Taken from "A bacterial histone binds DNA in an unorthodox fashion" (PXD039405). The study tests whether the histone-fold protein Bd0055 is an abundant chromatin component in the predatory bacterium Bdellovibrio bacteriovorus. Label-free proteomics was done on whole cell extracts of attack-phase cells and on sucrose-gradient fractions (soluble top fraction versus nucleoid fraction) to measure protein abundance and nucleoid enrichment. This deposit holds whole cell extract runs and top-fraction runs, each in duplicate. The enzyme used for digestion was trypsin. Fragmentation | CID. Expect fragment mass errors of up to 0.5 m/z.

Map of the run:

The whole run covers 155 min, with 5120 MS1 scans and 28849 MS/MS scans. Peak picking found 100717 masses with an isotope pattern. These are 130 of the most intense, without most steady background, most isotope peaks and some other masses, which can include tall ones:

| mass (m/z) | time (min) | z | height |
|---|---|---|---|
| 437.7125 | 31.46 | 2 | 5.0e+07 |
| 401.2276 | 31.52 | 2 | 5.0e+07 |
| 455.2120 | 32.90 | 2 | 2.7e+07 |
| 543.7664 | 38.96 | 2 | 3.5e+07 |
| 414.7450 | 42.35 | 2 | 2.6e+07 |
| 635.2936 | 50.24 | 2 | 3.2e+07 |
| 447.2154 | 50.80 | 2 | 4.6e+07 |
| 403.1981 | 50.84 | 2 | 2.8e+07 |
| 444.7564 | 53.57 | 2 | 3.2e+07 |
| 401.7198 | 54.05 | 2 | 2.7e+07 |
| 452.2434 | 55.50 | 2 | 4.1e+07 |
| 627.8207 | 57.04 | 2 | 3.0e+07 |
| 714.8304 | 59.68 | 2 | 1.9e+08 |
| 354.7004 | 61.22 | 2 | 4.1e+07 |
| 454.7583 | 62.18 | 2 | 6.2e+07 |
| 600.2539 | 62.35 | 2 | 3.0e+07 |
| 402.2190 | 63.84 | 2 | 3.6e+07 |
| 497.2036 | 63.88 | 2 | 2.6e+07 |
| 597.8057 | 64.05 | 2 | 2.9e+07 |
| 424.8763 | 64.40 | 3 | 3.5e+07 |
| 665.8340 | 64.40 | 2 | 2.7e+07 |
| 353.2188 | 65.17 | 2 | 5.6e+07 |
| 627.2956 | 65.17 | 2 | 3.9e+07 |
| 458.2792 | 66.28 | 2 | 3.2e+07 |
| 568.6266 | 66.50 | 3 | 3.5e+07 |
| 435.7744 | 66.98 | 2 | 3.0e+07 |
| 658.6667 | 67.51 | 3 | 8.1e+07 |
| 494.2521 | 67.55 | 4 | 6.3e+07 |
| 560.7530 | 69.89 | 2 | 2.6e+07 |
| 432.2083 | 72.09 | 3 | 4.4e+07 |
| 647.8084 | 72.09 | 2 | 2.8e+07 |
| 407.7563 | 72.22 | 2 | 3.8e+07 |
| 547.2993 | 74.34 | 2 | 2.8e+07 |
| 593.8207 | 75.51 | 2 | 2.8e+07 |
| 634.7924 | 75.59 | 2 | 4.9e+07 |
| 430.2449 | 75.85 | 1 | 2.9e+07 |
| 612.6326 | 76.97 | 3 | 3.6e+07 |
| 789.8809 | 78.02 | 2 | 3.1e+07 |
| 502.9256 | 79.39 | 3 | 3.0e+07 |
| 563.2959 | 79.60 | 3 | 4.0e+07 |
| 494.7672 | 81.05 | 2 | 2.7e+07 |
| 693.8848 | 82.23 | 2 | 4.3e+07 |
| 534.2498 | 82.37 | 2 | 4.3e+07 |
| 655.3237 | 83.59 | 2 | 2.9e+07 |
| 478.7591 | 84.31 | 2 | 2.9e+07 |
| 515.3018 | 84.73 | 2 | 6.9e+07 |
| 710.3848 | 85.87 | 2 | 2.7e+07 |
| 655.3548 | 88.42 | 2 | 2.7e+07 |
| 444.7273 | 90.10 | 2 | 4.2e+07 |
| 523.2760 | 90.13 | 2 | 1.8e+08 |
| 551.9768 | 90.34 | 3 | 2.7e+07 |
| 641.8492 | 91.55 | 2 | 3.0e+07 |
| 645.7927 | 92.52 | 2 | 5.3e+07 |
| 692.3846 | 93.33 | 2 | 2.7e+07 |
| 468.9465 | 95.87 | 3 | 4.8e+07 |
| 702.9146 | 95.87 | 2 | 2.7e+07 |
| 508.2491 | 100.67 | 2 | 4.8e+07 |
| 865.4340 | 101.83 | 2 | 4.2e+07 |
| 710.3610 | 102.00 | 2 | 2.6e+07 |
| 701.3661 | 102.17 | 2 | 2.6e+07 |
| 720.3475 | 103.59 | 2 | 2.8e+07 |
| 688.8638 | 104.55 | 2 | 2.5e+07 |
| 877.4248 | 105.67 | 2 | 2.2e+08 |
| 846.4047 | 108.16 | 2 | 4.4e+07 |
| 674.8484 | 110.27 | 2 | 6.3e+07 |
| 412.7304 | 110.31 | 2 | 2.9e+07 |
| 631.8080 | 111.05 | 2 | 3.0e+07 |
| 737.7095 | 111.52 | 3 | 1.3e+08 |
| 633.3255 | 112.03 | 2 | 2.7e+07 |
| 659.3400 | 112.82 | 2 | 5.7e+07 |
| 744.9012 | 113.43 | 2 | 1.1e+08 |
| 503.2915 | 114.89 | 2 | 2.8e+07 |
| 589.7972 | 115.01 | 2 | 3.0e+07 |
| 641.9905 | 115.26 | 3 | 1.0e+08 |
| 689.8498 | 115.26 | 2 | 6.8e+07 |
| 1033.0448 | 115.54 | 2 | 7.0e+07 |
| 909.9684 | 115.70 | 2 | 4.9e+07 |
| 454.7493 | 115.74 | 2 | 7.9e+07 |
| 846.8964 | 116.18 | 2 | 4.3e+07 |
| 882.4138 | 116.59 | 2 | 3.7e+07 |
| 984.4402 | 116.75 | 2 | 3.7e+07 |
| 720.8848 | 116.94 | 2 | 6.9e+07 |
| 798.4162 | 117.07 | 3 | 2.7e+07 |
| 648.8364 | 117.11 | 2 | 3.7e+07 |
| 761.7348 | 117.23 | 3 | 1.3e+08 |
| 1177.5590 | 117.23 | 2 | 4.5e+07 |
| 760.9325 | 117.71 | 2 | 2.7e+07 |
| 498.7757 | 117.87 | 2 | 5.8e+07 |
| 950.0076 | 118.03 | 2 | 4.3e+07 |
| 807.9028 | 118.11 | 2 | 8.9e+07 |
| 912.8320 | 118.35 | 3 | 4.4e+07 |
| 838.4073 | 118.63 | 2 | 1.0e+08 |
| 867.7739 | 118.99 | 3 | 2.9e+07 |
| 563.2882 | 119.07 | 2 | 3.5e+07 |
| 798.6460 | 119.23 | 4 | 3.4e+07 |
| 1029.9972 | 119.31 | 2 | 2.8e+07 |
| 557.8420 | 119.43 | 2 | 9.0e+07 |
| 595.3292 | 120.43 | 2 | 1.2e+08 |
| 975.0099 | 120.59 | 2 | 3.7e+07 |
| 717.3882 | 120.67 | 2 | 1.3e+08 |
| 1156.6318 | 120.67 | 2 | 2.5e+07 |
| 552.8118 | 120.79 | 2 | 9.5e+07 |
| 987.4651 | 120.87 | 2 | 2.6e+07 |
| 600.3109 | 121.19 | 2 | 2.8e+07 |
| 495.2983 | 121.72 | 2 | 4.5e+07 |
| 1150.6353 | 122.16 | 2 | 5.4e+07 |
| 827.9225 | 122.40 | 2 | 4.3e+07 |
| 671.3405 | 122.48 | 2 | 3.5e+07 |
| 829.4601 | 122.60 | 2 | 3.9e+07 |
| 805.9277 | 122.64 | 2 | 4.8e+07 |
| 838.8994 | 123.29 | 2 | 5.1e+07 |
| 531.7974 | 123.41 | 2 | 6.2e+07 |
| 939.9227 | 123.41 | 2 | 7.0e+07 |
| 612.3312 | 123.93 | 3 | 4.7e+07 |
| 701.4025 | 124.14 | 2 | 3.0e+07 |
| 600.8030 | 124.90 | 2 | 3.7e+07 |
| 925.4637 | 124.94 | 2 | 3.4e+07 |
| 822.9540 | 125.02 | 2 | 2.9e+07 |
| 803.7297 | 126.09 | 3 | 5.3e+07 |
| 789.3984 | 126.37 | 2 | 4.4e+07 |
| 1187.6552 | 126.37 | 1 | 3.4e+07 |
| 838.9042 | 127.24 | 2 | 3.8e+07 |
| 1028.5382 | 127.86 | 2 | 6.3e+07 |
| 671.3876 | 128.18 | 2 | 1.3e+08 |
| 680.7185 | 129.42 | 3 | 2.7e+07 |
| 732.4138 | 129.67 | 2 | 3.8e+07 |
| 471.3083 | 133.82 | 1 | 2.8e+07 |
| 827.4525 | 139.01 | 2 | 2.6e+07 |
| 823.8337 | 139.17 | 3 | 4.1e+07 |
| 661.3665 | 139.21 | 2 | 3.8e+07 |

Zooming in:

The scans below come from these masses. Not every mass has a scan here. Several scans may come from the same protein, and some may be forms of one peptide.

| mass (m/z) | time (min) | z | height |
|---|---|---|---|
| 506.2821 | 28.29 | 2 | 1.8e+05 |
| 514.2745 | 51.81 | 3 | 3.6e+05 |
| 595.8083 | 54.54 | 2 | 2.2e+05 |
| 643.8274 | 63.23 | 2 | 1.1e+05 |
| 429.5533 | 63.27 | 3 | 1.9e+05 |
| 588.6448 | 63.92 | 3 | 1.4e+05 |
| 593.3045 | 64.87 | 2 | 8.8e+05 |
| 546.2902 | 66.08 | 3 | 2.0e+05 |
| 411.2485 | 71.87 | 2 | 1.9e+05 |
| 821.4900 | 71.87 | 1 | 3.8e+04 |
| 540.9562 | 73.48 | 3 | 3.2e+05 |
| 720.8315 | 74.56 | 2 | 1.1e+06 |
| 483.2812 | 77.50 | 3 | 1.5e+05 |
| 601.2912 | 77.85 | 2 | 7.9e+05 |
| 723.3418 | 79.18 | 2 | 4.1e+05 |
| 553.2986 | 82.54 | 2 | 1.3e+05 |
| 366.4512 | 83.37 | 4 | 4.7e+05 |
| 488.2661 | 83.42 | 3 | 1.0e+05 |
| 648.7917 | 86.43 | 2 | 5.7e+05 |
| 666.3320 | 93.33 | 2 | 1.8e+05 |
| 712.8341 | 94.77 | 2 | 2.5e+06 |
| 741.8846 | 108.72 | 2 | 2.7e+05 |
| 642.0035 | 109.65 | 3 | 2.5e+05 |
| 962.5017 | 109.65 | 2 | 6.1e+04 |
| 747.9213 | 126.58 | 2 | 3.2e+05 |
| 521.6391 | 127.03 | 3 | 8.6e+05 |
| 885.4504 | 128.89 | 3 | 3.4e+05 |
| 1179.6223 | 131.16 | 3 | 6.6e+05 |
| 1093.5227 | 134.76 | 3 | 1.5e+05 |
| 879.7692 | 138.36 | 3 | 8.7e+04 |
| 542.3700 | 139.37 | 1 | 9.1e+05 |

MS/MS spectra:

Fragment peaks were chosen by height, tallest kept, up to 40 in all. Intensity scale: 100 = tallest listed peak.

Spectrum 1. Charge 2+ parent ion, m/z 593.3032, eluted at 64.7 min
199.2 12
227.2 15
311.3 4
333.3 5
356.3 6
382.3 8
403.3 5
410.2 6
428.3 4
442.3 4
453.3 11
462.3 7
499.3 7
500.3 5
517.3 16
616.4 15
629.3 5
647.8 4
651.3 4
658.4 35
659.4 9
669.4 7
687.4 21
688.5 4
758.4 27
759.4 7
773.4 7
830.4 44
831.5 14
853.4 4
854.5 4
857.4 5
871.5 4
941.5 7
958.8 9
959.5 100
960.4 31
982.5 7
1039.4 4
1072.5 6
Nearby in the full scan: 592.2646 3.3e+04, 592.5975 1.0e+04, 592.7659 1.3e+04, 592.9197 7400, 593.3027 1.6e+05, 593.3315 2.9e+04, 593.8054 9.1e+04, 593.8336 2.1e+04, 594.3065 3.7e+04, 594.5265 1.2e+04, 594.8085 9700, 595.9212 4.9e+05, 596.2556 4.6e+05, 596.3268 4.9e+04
ID: ILEGDPVEGEK, near certain
Source protein: Holliday junction branch migration complex subunit RuvB (ruvB, P61529)
Peak labels: 199.2 a2+ | 227.2 b2+ | 333.3 y3+ | 356.3 b3+ | 462.3 y4+ | 658.4 y6+ | 659.4 y6+ isotope | 773.4 y7+ | 830.4 y8+ | 831.5 y8+ isotope | 853.4 b8+ | 941.5 y9-H2O+ | 959.5 y9+ | 960.4 y9+ isotope | 1039.4 b10+ | 1072.5 y10+

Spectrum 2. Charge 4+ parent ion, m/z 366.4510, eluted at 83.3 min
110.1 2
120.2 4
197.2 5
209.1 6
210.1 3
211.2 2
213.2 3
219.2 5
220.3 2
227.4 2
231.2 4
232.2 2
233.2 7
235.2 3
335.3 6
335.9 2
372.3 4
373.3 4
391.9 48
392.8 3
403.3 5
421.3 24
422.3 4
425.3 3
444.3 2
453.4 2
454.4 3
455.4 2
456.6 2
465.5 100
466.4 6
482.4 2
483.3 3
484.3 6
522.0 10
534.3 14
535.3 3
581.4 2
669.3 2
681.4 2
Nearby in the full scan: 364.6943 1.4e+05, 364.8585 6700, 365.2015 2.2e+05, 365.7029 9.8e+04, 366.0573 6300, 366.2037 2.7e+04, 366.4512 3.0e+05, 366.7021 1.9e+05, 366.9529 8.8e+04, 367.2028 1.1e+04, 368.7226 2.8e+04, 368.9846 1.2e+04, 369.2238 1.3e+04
ID: PHSVLFIDEIHR, near certain
Source protein: Holliday junction branch migration complex subunit RuvB (ruvB, P61529)
Peak labels: 110.1 Imm-H | 120.2 Imm-F | 235.2 b2+ | 391.9 y6++ | 403.3 b4-H2O+ | 421.3 b4+ | 422.3 b4+ isotope | 425.3 y3+ | 465.5 y7++ | 522.0 y8++ | 534.3 b5+ | 535.3 b5+ isotope | 669.3 y5+ | 681.4 b6+

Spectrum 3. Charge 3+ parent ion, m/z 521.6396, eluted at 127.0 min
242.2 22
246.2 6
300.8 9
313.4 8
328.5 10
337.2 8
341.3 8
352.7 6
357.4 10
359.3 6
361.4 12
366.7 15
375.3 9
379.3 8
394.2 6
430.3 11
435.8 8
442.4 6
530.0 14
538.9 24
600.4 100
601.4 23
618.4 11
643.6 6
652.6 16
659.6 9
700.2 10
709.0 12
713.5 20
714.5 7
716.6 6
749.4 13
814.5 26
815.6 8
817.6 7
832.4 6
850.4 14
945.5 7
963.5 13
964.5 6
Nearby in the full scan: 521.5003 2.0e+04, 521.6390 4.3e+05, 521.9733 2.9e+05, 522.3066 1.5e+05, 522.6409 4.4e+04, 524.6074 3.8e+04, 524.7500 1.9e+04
ID: LKDNFMTLLGAIVK, near certain
Source protein: Large ribosomal subunit protein uL1 (rplA, Q6MJ04)
Peak labels: 242.2 b2+ | 246.2 y2+ | 300.8 y6++ or b5-H2O++ | 341.3 y3-H2O+ | 357.4 y7++ | 359.3 y3+ | 375.3 b6++ | 430.3 y4+ | 530.0 b9-H2O++ | 538.9 b9++ | 600.4 y6+ | 601.4 y6+ isotope | 618.4 b5+ | 659.6 b12++ | 709.0 b13++ | 713.5 y7+ | 714.5 y7+ isotope | 749.4 b6+ | 814.5 y8+ | 815.6 y8+ isotope | 832.4 b7-H2O+ | 850.4 b7+ | 963.5 b8+ | 964.5 b8+ isotope

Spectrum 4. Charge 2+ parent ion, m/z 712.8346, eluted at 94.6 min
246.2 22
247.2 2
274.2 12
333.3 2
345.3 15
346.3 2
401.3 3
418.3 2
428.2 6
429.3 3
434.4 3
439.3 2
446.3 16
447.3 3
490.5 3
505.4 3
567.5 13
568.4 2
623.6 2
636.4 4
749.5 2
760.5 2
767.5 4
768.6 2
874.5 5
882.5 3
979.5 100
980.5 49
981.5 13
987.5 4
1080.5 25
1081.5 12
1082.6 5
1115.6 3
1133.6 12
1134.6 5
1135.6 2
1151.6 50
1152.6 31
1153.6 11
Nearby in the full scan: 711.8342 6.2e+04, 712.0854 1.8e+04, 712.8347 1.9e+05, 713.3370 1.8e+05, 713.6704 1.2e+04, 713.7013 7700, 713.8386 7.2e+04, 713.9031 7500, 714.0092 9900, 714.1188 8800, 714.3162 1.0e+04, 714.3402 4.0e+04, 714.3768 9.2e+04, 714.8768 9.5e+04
ID: C(+57.02)IATPDMMATVSK, near certain
Source protein: Large ribosomal subunit protein uL1 (rplA, Q6MJ04)
Peak labels: 246.2 a2+ | 274.2 b2+ | 333.3 y3+ | 345.3 b3+ | 418.3 a4+ | 428.2 b4-H2O+ | 434.4 y4+ | 446.3 b4+ | 447.3 b4+ isotope | 490.5 y9++ | 505.4 y5+ | 567.5 y11-H2O++ | 636.4 y6+ | 749.5 y7-H2O+ | 767.5 y7+ | 768.6 y7+ isotope | 882.5 y8+ | 979.5 y9+ | 980.5 y9+ isotope | 1080.5 y10+ | 1081.5 y10+ isotope | 1133.6 y11-H2O+ | 1151.6 y11+ | 1152.6 y11+ isotope

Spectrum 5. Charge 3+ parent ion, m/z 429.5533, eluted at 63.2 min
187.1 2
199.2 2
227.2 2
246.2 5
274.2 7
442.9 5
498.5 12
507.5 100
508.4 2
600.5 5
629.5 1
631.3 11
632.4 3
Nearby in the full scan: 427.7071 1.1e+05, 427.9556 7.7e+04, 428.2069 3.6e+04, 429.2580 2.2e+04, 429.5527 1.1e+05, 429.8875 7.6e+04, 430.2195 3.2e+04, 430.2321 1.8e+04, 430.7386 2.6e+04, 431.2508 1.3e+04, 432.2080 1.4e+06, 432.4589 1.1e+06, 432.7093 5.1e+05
ID: SWENELRPQK, very likely
Source protein: Holliday junction branch migration complex subunit RuvB (ruvB, P61529)
Peak labels: 246.2 a2+ | 274.2 b2+ | 442.9 y7++ | 498.5 y8-H2O++ or b8-NH3++ | 507.5 y8++ | 600.5 y9++

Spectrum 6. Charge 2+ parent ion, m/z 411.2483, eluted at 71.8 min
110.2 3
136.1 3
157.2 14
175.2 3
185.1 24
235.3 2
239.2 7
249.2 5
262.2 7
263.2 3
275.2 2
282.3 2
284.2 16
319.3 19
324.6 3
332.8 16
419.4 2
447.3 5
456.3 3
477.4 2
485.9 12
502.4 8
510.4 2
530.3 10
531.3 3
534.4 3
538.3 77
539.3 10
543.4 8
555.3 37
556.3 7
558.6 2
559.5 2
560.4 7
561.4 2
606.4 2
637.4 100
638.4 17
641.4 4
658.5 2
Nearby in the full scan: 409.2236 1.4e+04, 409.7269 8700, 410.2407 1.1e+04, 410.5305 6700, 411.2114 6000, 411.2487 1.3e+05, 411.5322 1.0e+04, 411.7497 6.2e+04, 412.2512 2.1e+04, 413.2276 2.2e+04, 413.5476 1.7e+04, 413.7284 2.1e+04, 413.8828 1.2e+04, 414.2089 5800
ID: ALVYLSR, near certain
Source protein: Prolyl oligopeptidase family protein (Bd3466, Q6MHS4)
Peak labels: 136.1 Imm-Y | 157.2 a2+ or y1-H2O+ | 175.2 y1+ | 185.1 b2+ | 262.2 y2+ | 284.2 b3+ | 319.3 y5++ | 447.3 b4+ | 538.3 y4+ | 539.3 y4+ isotope | 560.4 b5+ | 561.4 b5+ isotope | 637.4 y5+ | 638.4 y5+ isotope

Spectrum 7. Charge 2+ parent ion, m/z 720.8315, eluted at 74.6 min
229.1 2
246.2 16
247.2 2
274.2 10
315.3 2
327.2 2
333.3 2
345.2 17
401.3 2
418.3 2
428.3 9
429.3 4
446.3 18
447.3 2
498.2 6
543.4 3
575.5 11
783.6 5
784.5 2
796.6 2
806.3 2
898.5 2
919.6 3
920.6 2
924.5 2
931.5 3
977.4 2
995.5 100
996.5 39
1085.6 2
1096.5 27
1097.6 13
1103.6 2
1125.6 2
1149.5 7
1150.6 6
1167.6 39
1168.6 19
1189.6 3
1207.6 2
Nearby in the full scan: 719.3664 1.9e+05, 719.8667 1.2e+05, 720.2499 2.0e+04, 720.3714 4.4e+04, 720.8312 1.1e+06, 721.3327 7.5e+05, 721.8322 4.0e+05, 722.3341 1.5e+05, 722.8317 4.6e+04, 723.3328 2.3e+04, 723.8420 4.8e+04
Relative to scan 4, this peptide measures about 15.99 Da heavier. Shared peaks include scan 4's b2+, b3+, b4+ and y3+. Shifted by that mass: that scan's y7+ to 783.6, y8+ to 898.5, y9+ to 995.5, y10+ to 1096.5, y11+ to 1167.6.
ID: C(+57.02)IATPDM(+15.99)MATVSK, likely; else C(+57.02)IATPDMM(+15.99)ATVSK, long shot
The peaks do not settle the modification site.
Source protein: Large ribosomal subunit protein uL1 (rplA, Q6MJ04)
Peak labels, taking the likeliest candidate: 246.2 a2+ | 274.2 b2+ | 327.2 b3-H2O+ | 333.3 y3+ | 345.2 b3+ | 418.3 a4+ | 428.3 b4-H2O+ | 446.3 b4+ | 447.3 b4+ isotope | 543.4 b5+ | 575.5 y11-H2O++ | 783.6 y7+ | 784.5 y7+ isotope | 898.5 y8+ | 977.4 y9-H2O+ | 995.5 y9+ | 996.5 y9+ isotope | 1096.5 y10+ | 1097.6 y10+ isotope | 1149.5 y11-H2O+ | 1167.6 y11+ | 1168.6 y11+ isotope | 1189.6 b11-H2O+ | 1207.6 b11+

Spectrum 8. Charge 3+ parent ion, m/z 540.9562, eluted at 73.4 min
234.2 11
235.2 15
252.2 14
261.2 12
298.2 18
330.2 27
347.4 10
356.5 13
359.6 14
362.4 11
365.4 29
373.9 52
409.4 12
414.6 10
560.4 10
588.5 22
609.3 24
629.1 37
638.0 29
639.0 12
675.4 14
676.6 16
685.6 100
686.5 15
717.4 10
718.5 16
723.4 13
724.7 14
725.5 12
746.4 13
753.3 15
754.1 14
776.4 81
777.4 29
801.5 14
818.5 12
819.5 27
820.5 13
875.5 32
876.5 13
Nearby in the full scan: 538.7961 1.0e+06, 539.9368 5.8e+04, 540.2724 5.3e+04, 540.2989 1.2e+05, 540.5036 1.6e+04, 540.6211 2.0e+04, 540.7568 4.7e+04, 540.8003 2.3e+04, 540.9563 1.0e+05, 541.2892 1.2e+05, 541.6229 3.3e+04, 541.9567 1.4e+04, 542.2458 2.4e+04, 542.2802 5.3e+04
ID: NHIMLHVTDNVLSK, near certain
Source protein: Prolyl oligopeptidase family protein (Bd3466, Q6MHS4)
Peak labels: 234.2 y2+ | 235.2 b2-NH3+ | 252.2 b2+ | 330.2 y3-NH3+ | 373.9 b6++ | 560.4 y5+ | 588.5 b10++ | 609.3 b5+ | 629.1 y11++ | 638.0 b11++ | 675.4 y6+ | 685.6 y12++ | 746.4 b6+ | 776.4 y7+ | 777.4 y7+ isotope | 875.5 y8+ | 876.5 y8+ isotope

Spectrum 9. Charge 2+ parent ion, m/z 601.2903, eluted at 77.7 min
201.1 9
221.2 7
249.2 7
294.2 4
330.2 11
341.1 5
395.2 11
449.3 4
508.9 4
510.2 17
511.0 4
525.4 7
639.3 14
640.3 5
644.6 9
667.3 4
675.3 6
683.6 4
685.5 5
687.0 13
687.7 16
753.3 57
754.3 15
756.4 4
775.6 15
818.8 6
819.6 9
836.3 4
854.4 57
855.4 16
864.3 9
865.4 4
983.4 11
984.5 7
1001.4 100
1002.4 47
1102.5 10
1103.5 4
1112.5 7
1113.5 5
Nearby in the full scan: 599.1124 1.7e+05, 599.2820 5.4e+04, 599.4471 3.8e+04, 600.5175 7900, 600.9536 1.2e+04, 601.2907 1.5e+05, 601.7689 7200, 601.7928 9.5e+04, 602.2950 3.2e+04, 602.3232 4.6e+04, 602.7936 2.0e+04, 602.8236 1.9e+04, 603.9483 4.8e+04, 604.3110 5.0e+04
ID: VTFTNEDTFK, near certain
Source protein: Prolyl oligopeptidase family protein (Bd3466, Q6MHS4)
Peak labels: 201.1 b2+ | 294.2 y2+ | 330.2 b3-H2O+ | 395.2 y3+ | 449.3 b4+ | 510.2 y4+ | 511.0 y4+ isotope | 639.3 y5+ | 640.3 y5+ isotope | 675.3 b6-NH3+ | 753.3 y6+ | 754.3 y6+ isotope | 836.3 y7-H2O+ | 854.4 y7+ | 855.4 y7+ isotope | 983.4 y8-H2O+ | 1001.4 y8+ | 1002.4 y8+ isotope | 1102.5 y9+ | 1103.5 y9+ isotope

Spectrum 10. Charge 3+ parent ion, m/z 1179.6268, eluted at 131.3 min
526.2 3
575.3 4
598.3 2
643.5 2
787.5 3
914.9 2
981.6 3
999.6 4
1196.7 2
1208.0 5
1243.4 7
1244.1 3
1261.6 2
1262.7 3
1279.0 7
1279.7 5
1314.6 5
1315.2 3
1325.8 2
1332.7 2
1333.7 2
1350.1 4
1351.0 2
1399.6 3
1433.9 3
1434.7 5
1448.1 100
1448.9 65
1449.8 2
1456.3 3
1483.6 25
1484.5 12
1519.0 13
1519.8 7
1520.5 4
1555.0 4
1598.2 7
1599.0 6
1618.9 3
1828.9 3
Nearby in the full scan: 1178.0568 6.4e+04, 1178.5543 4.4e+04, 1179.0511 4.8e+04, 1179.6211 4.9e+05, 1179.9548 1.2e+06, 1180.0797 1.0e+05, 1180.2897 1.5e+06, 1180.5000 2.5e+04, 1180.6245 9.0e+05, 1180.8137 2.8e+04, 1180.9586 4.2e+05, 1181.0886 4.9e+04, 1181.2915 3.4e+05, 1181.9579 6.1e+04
ID: unknown

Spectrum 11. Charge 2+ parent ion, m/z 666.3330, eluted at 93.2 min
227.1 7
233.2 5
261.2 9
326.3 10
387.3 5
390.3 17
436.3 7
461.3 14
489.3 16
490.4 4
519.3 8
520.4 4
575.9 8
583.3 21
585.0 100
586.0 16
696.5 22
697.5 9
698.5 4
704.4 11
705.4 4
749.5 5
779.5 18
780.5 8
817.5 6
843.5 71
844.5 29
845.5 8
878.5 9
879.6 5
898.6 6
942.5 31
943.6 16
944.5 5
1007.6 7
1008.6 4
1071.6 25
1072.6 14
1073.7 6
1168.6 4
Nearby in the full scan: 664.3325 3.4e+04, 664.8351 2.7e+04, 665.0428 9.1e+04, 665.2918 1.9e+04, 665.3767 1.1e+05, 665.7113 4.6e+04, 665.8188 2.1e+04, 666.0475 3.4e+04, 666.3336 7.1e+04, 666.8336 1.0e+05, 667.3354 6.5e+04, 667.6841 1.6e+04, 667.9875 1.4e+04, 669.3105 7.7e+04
ID: YPEVFIM(+15.99)TSTK, near certain
Source protein: Prolyl oligopeptidase family protein (Bd3466, Q6MHS4)
Peak labels: 233.2 a2+ | 261.2 b2+ | 390.3 b3+ | 436.3 y4+ | 461.3 a4+ | 489.3 b4+ | 490.4 b4+ isotope | 575.9 y10-H2O++ | 583.3 y5+ | 585.0 y10++ | 696.5 y6+ | 697.5 y6+ isotope | 749.5 b6+ | 843.5 y7+ | 844.5 y7+ isotope | 878.5 b7-H2O+ | 879.6 b7-H2O+ isotope | 942.5 y8+ | 943.6 y8+ isotope | 1071.6 y9+ | 1072.6 y9+ isotope | 1168.6 y10+

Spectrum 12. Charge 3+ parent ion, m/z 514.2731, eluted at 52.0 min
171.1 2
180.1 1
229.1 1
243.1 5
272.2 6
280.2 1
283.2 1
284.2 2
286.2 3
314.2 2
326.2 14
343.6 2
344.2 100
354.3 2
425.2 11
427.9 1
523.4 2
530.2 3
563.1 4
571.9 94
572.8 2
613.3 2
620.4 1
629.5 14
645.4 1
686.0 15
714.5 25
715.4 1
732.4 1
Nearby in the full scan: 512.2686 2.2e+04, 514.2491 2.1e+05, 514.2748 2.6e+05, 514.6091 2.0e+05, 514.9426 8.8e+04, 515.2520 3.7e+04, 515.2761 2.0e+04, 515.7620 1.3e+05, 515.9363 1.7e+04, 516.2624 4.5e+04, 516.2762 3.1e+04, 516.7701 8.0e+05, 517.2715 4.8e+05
ID: LGIDPK(+57.02)QSDQQVR, likely
Source protein: Large ribosomal subunit protein uL1 (rplA, Q6MJ04), if the peptide is right
Peak labels: 171.1 b2+ | 284.2 b3+ | 530.2 y4+ | 571.9 y9++ | 629.5 y10++ | 686.0 y11++ | 714.5 y12++ | 732.4 y6+

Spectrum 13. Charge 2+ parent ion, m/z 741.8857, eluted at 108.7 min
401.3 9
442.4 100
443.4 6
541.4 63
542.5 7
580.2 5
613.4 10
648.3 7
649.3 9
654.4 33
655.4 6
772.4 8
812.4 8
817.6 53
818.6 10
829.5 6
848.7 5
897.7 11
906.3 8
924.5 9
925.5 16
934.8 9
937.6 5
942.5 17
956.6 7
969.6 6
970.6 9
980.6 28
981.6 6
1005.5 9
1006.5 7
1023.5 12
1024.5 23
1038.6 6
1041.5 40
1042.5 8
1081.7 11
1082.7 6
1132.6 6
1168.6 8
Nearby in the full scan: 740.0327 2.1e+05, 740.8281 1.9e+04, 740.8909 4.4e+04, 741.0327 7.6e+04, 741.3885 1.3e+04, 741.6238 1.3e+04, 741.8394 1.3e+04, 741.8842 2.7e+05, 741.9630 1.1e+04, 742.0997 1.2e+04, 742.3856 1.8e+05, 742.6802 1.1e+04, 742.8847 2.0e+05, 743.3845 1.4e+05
ID: ANESTYYIVPGIR, near certain
Source protein: Transporter (Bd0260, Q6MR39)
Peak labels: 442.4 y4+ | 443.4 y4+ isotope | 541.4 y5+ | 542.5 y5+ isotope | 648.3 b6-H2O+ | 649.3 y11++ or b6-NH3+ | 654.4 y6+ | 655.4 y6+ isotope | 812.4 b7-NH3+ | 817.6 y7+ | 818.6 y7+ isotope | 829.5 b7+ | 924.5 b8-H2O+ | 925.5 b8-NH3+ | 942.5 b8+ | 980.6 y8+ | 981.6 y8+ isotope | 1023.5 b9-H2O+ | 1024.5 b9-NH3+ | 1041.5 b9+ | 1042.5 b9+ isotope | 1081.7 y9+ | 1082.7 y9+ isotope | 1168.6 y10+

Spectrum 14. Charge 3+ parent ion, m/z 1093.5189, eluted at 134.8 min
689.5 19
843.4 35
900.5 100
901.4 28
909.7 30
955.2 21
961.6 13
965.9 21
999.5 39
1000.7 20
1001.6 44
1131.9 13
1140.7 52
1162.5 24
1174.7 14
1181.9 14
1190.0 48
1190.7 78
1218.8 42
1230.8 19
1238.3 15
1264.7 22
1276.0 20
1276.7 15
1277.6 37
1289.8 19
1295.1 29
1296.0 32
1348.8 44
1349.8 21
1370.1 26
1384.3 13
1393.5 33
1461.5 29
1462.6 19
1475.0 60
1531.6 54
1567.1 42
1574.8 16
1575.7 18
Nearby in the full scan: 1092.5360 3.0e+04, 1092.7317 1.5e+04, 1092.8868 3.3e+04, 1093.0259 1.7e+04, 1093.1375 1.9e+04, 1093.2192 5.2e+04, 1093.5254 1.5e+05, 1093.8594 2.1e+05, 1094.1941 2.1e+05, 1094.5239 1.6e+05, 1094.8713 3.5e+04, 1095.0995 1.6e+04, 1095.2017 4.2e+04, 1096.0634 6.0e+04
ID: NAVILAHYYEDGDIQDIADYVGDSFYLAK, near certain
Source protein: Quinolinate synthase (nadA, Q6MH28)
Peak labels: 843.4 y7+ | 900.5 y8+ | 901.4 y8+ isotope | 909.7 y16++ or b16++ | 965.9 b17++ | 999.5 y9+ | 1000.7 y9+ isotope | 1001.6 b18++ | 1140.7 b20++ | 1162.5 y10+ | 1174.7 b10+ | 1190.0 b21++ | 1218.8 b22++ | 1276.0 b23++ | 1277.6 y11+ | 1348.8 y12+ | 1349.8 y12+ isotope | 1384.3 b25-H2O++ or y24++ | 1393.5 b25++ | 1461.5 b13+ or y13+ | 1475.0 b26++ | 1531.6 b27++ | 1567.1 b28++ | 1574.8 b14+ | 1575.7 b14+ isotope

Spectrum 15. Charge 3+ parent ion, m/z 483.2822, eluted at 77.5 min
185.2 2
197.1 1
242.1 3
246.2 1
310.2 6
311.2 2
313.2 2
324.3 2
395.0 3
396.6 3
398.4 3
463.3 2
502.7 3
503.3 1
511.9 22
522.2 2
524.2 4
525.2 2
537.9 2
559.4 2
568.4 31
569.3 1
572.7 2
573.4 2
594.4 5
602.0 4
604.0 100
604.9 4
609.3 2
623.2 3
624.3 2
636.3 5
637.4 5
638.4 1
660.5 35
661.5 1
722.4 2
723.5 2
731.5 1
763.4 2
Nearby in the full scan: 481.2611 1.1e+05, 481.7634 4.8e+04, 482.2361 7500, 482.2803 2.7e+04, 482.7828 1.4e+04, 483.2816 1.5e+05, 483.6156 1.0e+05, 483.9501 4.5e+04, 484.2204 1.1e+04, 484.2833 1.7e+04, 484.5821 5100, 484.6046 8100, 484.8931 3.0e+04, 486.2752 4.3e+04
ID: GAIALPHGLGK(+58.01)EVK, toss-up
Source protein: Large ribosomal subunit protein uL1 (rplA, Q6MJ04), if the peptide is right
Peak labels: 242.1 b3+ | 313.2 b4+ | 395.0 y7++ | 398.4 a5+ | 463.3 y8++ | 511.9 y9++ | 568.4 y10++ | 602.0 b12++ | 604.0 y11++ | 660.5 y12++ or b7+

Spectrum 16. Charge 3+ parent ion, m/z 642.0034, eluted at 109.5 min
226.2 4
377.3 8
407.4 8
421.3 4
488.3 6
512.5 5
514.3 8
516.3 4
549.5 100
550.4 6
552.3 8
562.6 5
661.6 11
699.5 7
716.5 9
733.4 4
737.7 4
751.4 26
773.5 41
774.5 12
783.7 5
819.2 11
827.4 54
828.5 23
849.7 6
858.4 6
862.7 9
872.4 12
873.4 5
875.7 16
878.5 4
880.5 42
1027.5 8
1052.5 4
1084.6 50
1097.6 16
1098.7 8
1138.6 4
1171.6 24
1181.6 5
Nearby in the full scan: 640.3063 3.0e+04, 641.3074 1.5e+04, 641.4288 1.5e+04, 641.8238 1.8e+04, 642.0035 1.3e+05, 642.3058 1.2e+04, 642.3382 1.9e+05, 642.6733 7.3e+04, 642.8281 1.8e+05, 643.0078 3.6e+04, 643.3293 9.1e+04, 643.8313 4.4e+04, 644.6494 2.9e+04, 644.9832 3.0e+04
ID: HALETFQPQVGLDEALR, near certain
Source protein: Quinolinate synthase (nadA, Q6MH28)
Peak labels: 226.2 b4++ | 488.3 y4+ | 549.5 y10++ | 552.3 b5+ | 661.6 b12++ | 716.5 y6+ | 737.7 y13++ | 773.5 y7+ | 774.5 y7+ isotope | 819.2 b15++ | 827.4 b7+ | 828.5 b7+ isotope | 849.7 y15-H2O++ | 858.4 y15++ | 872.4 y8+ | 873.4 y8+ isotope | 875.7 b16++ | 1052.5 b9+ | 1097.6 y10+ | 1098.7 y10+ isotope

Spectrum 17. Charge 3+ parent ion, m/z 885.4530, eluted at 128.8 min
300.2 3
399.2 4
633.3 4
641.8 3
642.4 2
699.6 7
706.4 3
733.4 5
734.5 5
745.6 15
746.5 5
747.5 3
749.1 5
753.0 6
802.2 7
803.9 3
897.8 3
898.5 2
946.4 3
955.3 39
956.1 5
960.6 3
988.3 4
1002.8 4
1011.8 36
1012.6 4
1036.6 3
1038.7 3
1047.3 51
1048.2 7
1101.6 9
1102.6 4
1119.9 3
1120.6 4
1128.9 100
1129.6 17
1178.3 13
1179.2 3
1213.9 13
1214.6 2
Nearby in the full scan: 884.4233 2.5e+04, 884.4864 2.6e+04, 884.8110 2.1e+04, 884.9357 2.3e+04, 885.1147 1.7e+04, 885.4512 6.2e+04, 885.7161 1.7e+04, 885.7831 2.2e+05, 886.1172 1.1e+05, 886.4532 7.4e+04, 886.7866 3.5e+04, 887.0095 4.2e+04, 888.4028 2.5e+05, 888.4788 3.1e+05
ID: DIAVYALNQLGVDQYGLDLM(+15.99)DRR, near certain
Source protein: Holliday junction branch migration complex subunit RuvB (ruvB, P61529)
Peak labels: 300.2 b3+ | 399.2 b4+ | 633.3 b6+ | 641.8 y10++ | 699.6 y11++ | 706.4 y5+ | 749.1 y12++ | 955.3 y16++ | 1011.8 y17++ | 1047.3 y18++ | 1101.6 b10+ | 1102.6 b10+ isotope | 1128.9 y19++ | 1178.3 y20++ | 1213.9 y21++

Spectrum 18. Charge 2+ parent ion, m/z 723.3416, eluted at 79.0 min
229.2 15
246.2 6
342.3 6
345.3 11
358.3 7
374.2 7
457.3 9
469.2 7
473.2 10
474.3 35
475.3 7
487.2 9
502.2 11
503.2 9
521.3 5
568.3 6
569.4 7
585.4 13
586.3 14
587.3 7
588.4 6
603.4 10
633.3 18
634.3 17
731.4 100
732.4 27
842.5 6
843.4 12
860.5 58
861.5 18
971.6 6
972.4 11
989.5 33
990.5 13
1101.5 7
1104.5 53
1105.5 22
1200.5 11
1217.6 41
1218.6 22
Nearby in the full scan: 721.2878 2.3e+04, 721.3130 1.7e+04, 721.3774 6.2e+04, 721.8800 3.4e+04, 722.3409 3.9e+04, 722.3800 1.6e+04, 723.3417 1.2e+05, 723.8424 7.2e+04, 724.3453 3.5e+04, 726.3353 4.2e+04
ID: VEIDEEGAEEVAR, near certain
Source protein: Holliday junction branch migration complex subunit RuvB (ruvB, P61529)
Peak labels: 229.2 b2+ | 246.2 y2+ | 342.3 b3+ | 345.3 y3+ | 457.3 b4+ | 474.3 y4+ | 475.3 y4+ isotope | 568.3 b5-H2O+ | 585.4 y5-H2O+ | 586.3 b5+ | 587.3 b5+ isotope | 603.4 y5+ | 731.4 y7+ | 732.4 y7+ isotope | 842.5 y8-H2O+ | 843.4 b8+ | 860.5 y8+ | 861.5 y8+ isotope | 971.6 y9-H2O+ | 972.4 b9+ | 989.5 y9+ | 990.5 y9+ isotope | 1101.5 b10+ | 1104.5 y10+ | 1105.5 y10+ isotope | 1200.5 b11+ | 1217.6 y11+ | 1218.6 y11+ isotope

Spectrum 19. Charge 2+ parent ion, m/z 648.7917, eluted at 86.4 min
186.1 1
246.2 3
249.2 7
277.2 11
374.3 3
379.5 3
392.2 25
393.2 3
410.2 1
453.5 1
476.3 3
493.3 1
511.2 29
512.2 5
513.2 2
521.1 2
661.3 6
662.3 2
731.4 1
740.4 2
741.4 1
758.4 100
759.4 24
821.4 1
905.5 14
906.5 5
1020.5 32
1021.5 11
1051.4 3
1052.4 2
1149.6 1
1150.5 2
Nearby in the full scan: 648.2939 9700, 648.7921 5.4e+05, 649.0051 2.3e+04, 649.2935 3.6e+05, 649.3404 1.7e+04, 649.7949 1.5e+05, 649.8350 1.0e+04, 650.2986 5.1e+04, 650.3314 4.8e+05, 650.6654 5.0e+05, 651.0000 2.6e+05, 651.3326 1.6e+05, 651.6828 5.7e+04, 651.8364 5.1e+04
ID: FEDFPGQDDVK, near certain
Source protein: Holliday junction branch migration complex subunit RuvB (ruvB, P61529)
Peak labels: 246.2 y2+ | 249.2 a2+ | 277.2 b2+ | 374.3 b3-H2O+ | 392.2 b3+ | 393.2 b3+ isotope | 476.3 y4+ | 511.2 a4+ or y9++ | 661.3 y6+ | 662.3 y6+ isotope | 740.4 y7-H2O+ | 758.4 y7+ | 759.4 y7+ isotope | 821.4 b7+ | 905.5 y8+ | 906.5 y8+ isotope | 1020.5 y9+ | 1021.5 y9+ isotope | 1051.4 b9+ | 1052.4 b9+ isotope | 1150.5 b10+

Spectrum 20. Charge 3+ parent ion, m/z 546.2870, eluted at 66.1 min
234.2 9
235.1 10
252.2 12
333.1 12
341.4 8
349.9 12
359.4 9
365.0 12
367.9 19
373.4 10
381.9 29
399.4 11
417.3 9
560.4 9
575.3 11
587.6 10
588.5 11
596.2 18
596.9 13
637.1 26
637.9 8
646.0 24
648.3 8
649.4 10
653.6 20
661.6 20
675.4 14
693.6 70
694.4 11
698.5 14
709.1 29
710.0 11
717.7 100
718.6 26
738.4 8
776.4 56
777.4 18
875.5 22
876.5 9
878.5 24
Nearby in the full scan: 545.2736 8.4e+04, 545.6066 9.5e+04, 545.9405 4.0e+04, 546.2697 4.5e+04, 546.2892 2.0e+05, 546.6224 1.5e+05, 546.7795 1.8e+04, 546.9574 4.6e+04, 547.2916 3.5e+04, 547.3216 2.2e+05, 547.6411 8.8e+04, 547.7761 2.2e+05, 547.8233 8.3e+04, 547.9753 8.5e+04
Compared with scan 8, the neutral mass is about 15.99 Da heavier. Shared peaks include scan 8's b2+, y2+, y5+, y6+, y7+ and y8+. Shifted by that mass, divided by the ion's charge: that scan's b6++ to 381.9, b11++ to 646.0, y12++ to 693.6.
ID: NHIM(+15.99)LHVTDNVLSK, near certain
Source protein: Prolyl oligopeptidase family protein (Bd3466, Q6MHS4)
Peak labels: 234.2 y2+ | 235.1 b2-NH3+ | 252.2 b2+ | 381.9 b6++ | 560.4 y5+ | 637.1 y11++ or b11-H2O++ | 646.0 b11++ | 675.4 y6+ | 693.6 y12++ | 776.4 y7+ | 777.4 y7+ isotope | 875.5 y8+ | 876.5 y8+ isotope

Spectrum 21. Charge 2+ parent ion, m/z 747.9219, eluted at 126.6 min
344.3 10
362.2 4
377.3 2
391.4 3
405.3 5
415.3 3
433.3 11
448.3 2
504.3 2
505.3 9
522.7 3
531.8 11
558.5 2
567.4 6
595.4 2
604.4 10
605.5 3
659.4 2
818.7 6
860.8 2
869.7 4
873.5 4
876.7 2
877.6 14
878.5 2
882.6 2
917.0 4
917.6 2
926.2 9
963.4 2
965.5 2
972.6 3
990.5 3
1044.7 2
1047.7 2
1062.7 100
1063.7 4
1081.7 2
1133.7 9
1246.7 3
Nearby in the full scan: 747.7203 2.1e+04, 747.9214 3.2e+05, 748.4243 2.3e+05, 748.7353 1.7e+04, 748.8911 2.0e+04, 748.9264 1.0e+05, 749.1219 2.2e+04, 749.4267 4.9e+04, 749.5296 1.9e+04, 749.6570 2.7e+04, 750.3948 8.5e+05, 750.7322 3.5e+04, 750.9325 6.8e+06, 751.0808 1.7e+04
ID: FTLAPFTLVGATTR, near certain
Source protein: Holliday junction branch migration complex subunit RuvB (ruvB, P61529)
Peak labels: 344.3 b3-H2O+ | 362.2 b3+ | 377.3 y3+ | 405.3 a4+ | 415.3 b4-H2O+ | 433.3 b4+ | 448.3 y4+ | 505.3 y5+ | 531.8 y10++ | 567.4 y11++ | 604.4 y6+ | 605.5 y6+ isotope | 659.4 b6-H2O+ | 818.7 y8+ | 873.5 b8-H2O+ | 965.5 y9+ | 972.6 b9-H2O+ | 990.5 b9+ | 1044.7 y10-H2O+ | 1047.7 b10+ | 1062.7 y10+ | 1063.7 y10+ isotope | 1133.7 y11+ | 1246.7 y12+

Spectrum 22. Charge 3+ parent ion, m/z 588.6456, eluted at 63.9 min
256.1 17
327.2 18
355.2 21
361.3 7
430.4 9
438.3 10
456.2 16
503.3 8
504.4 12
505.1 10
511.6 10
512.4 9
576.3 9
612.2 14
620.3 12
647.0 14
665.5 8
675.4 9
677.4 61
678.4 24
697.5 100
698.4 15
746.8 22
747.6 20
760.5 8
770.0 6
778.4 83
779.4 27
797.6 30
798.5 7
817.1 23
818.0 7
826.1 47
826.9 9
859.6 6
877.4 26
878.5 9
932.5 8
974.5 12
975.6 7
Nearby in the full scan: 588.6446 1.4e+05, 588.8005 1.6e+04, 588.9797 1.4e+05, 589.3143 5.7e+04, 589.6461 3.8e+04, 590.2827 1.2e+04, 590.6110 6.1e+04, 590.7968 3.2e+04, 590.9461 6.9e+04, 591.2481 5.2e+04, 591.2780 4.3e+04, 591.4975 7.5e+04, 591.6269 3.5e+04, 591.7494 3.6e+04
ID: IGTVTM(+15.99)NVGEAVTAEKK, near certain
Source protein: Large ribosomal subunit protein uL1 (rplA, Q6MJ04)
Peak labels: 438.3 y8++ | 576.3 y5+ | 647.0 y12++ | 675.4 y6+ | 697.5 y13++ | 797.6 y15++ | 817.1 y16-H2O++ | 826.1 y16++ | 932.5 y9+

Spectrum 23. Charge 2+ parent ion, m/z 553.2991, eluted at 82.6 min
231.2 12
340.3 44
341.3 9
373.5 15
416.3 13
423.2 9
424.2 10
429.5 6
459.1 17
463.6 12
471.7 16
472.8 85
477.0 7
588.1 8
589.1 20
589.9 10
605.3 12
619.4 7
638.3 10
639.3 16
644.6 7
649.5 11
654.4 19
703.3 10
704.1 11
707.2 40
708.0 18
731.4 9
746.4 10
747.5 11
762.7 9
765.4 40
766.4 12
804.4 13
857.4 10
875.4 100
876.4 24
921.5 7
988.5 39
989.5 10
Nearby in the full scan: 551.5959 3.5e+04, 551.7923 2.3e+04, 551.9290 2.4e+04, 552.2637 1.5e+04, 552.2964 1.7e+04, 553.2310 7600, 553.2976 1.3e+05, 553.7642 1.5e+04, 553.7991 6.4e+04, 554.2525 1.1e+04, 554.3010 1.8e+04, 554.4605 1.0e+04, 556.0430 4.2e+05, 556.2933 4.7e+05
ID: not identified

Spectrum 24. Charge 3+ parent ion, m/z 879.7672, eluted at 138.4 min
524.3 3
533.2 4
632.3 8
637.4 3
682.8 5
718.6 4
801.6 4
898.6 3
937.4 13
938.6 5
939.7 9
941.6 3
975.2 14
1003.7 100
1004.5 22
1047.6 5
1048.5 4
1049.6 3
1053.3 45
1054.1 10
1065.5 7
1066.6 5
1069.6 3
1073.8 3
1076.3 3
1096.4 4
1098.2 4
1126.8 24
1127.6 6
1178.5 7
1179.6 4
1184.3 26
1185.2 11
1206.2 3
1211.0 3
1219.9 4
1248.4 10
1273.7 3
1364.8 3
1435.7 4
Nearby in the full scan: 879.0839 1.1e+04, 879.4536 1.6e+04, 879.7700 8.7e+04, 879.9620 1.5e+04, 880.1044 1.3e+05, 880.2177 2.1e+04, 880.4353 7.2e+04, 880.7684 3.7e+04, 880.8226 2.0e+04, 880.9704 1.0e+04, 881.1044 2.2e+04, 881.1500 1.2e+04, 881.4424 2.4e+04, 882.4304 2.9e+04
ID: AAGADFVGADDLVAK(+58.01)IQGGWLDFDK, likely
Source protein: Large ribosomal subunit protein uL1 (rplA, Q6MJ04), if the peptide is right
Peak labels: 524.3 y4+ | 533.2 b6+ | 632.3 b7+ | 718.6 y12++ | 937.4 y8+ | 938.6 y8+ isotope | 939.7 y16++ | 975.2 y17++ | 1003.7 y18++ | 1047.6 y9-H2O+ | 1053.3 y19++ | 1065.5 y9+ | 1066.6 y9+ isotope | 1126.8 y20++ | 1178.5 y10+ | 1184.3 y21++ | 1219.9 y22++ | 1248.4 y23++ | 1273.7 b14+ | 1364.8 y11+ | 1435.7 y12+

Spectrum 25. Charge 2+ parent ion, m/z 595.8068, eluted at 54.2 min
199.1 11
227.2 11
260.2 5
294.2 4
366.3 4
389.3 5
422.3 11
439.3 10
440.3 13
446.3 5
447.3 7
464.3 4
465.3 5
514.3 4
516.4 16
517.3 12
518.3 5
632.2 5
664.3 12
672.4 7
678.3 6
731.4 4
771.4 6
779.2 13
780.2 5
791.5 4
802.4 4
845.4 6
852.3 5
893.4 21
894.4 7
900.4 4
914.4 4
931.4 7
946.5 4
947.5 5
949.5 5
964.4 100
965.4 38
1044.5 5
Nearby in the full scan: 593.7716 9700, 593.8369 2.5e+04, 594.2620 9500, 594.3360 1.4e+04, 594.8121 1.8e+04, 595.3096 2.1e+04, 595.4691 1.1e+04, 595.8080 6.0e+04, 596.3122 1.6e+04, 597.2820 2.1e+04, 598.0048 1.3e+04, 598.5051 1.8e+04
ID: IIANDM(+15.99)GAEIK, near certain
Source protein: Holliday junction branch migration complex subunit RuvB (ruvB, P61529)
Peak labels: 199.1 a2+ | 227.2 b2+ | 260.2 y2+ | 389.3 y3+ | 447.3 y8++ | 517.3 y5+ | 518.3 y5+ isotope | 664.3 y6+ | 731.4 b7+ | 779.2 y7+ | 780.2 y7+ isotope | 802.4 b8+ | 893.4 y8+ | 894.4 y8+ isotope | 914.4 b9-NH3+ | 931.4 b9+ | 946.5 y9-H2O+ | 947.5 y9-NH3+ | 964.4 y9+ | 965.4 y9+ isotope | 1044.5 b10+

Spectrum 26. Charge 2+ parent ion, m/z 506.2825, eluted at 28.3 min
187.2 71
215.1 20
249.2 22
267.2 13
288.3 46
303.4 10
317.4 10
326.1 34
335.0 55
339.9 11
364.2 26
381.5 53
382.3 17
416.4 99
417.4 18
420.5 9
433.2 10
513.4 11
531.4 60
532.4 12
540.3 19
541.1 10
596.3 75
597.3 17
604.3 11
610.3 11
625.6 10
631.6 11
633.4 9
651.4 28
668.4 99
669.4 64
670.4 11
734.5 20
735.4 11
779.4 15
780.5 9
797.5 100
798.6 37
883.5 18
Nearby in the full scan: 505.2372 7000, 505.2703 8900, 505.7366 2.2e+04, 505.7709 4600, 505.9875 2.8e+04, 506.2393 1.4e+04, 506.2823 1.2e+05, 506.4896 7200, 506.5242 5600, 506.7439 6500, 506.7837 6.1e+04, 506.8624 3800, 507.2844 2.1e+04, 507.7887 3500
ID: TIEHDLRK, near certain
Source protein: Prolyl oligopeptidase family protein (Bd3466, Q6MHS4)
Peak labels: 187.2 a2+ | 215.1 b2+ | 303.4 y2+ | 326.1 b3-H2O+ | 335.0 y5++ | 416.4 y3+ | 417.4 y3+ isotope | 531.4 y4+ | 532.4 y4+ isotope | 596.3 b5+ | 597.3 b5+ isotope | 651.4 y5-NH3+ | 668.4 y5+ | 779.4 y6-H2O+ | 780.5 y6-H2O+ isotope | 797.5 y6+ | 798.6 y6+ isotope

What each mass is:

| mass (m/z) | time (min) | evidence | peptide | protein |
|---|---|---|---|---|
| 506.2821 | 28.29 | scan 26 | TIEHDLRK | Prolyl oligopeptidase family protein (Q6MHS4) |
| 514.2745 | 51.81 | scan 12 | LGIDPK(+57.02)QSDQQVR (uncertain) | rplA, if the peptide is right |
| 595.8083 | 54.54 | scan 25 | IIANDM(+15.99)GAEIK | ruvB |
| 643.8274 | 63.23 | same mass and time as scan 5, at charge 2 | SWENELRPQK | ruvB |
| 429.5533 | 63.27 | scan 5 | SWENELRPQK | ruvB |
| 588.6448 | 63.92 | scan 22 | IGTVTM(+15.99)NVGEAVTAEKK | rplA |
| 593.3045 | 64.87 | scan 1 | ILEGDPVEGEK | ruvB |
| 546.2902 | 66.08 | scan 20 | NHIM(+15.99)LHVTDNVLSK | Prolyl oligopeptidase family protein (Q6MHS4) |
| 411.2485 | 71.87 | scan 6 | ALVYLSR | Prolyl oligopeptidase family protein (Q6MHS4) |
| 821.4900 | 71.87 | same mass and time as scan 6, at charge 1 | ALVYLSR | Prolyl oligopeptidase family protein (Q6MHS4) |
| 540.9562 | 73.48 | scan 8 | NHIMLHVTDNVLSK | Prolyl oligopeptidase family protein (Q6MHS4) |
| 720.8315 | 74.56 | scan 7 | C(+57.02)IATPDM(+15.99)MATVSK (site uncertain) | rplA |
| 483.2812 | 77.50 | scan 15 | GAIALPHGLGK(+58.01)EVK (only a guess) | rplA, if the peptide is right |
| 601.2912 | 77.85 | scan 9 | VTFTNEDTFK | Prolyl oligopeptidase family protein (Q6MHS4) |
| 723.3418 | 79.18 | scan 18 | VEIDEEGAEEVAR | ruvB |
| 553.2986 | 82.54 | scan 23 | unlabelled | - |
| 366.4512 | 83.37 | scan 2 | PHSVLFIDEIHR | ruvB |
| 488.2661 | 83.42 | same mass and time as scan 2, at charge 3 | PHSVLFIDEIHR | ruvB |
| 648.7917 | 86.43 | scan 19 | FEDFPGQDDVK | ruvB |
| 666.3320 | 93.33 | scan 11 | YPEVFIM(+15.99)TSTK | Prolyl oligopeptidase family protein (Q6MHS4) |
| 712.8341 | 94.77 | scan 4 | C(+57.02)IATPDMMATVSK | rplA |
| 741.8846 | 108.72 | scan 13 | ANESTYYIVPGIR | Transporter (Q6MR39) |
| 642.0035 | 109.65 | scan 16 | HALETFQPQVGLDEALR | nadA |
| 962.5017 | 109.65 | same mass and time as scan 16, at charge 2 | HALETFQPQVGLDEALR | nadA |
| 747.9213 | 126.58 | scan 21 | FTLAPFTLVGATTR | ruvB |
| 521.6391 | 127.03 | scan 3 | LKDNFMTLLGAIVK | rplA |
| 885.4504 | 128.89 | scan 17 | DIAVYALNQLGVDQYGLDLM(+15.99)DRR | ruvB |
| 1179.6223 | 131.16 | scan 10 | unlabelled | - |
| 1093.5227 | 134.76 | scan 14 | NAVILAHYYEDGDIQDIADYVGDSFYLAK | nadA |
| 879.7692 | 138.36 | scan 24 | AAGADFVGADDLVAK(+58.01)IQGGWLDFDK (uncertain) | rplA, if the peptide is right |
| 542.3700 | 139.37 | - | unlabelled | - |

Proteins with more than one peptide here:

- Scans 1, 2, 5, 17, 18, 19, 21 and 25: 8 peptides of Holliday junction branch migration complex subunit RuvB (ruvB, P61529). These scans cover residues 4-35, 71-81, 103-114, 147-160, 199-211 and 242-264 of its 329 residues.
- Scans 3, 4, 7 and 22: 3 peptides of Large ribosomal subunit protein uL1 (rplA, Q6MJ04). These scans cover residues 112-124, 140-156 and 183-196 of its 234 residues. Scans 12, 15 and 24 may belong here too.
- Scans 6, 8, 9, 11, 20 and 26: 5 peptides of Prolyl oligopeptidase family protein (Bd3466, Q6MHS4). These scans cover residues 67-74, 153-159, 352-365, 369-378 and 633-643 of its 701 residues.
- Scans 14 and 16: 2 peptides of Quinolinate synthase (nadA, Q6MH28). These scans cover residues 17-45 and 278-294 of its 321 residues.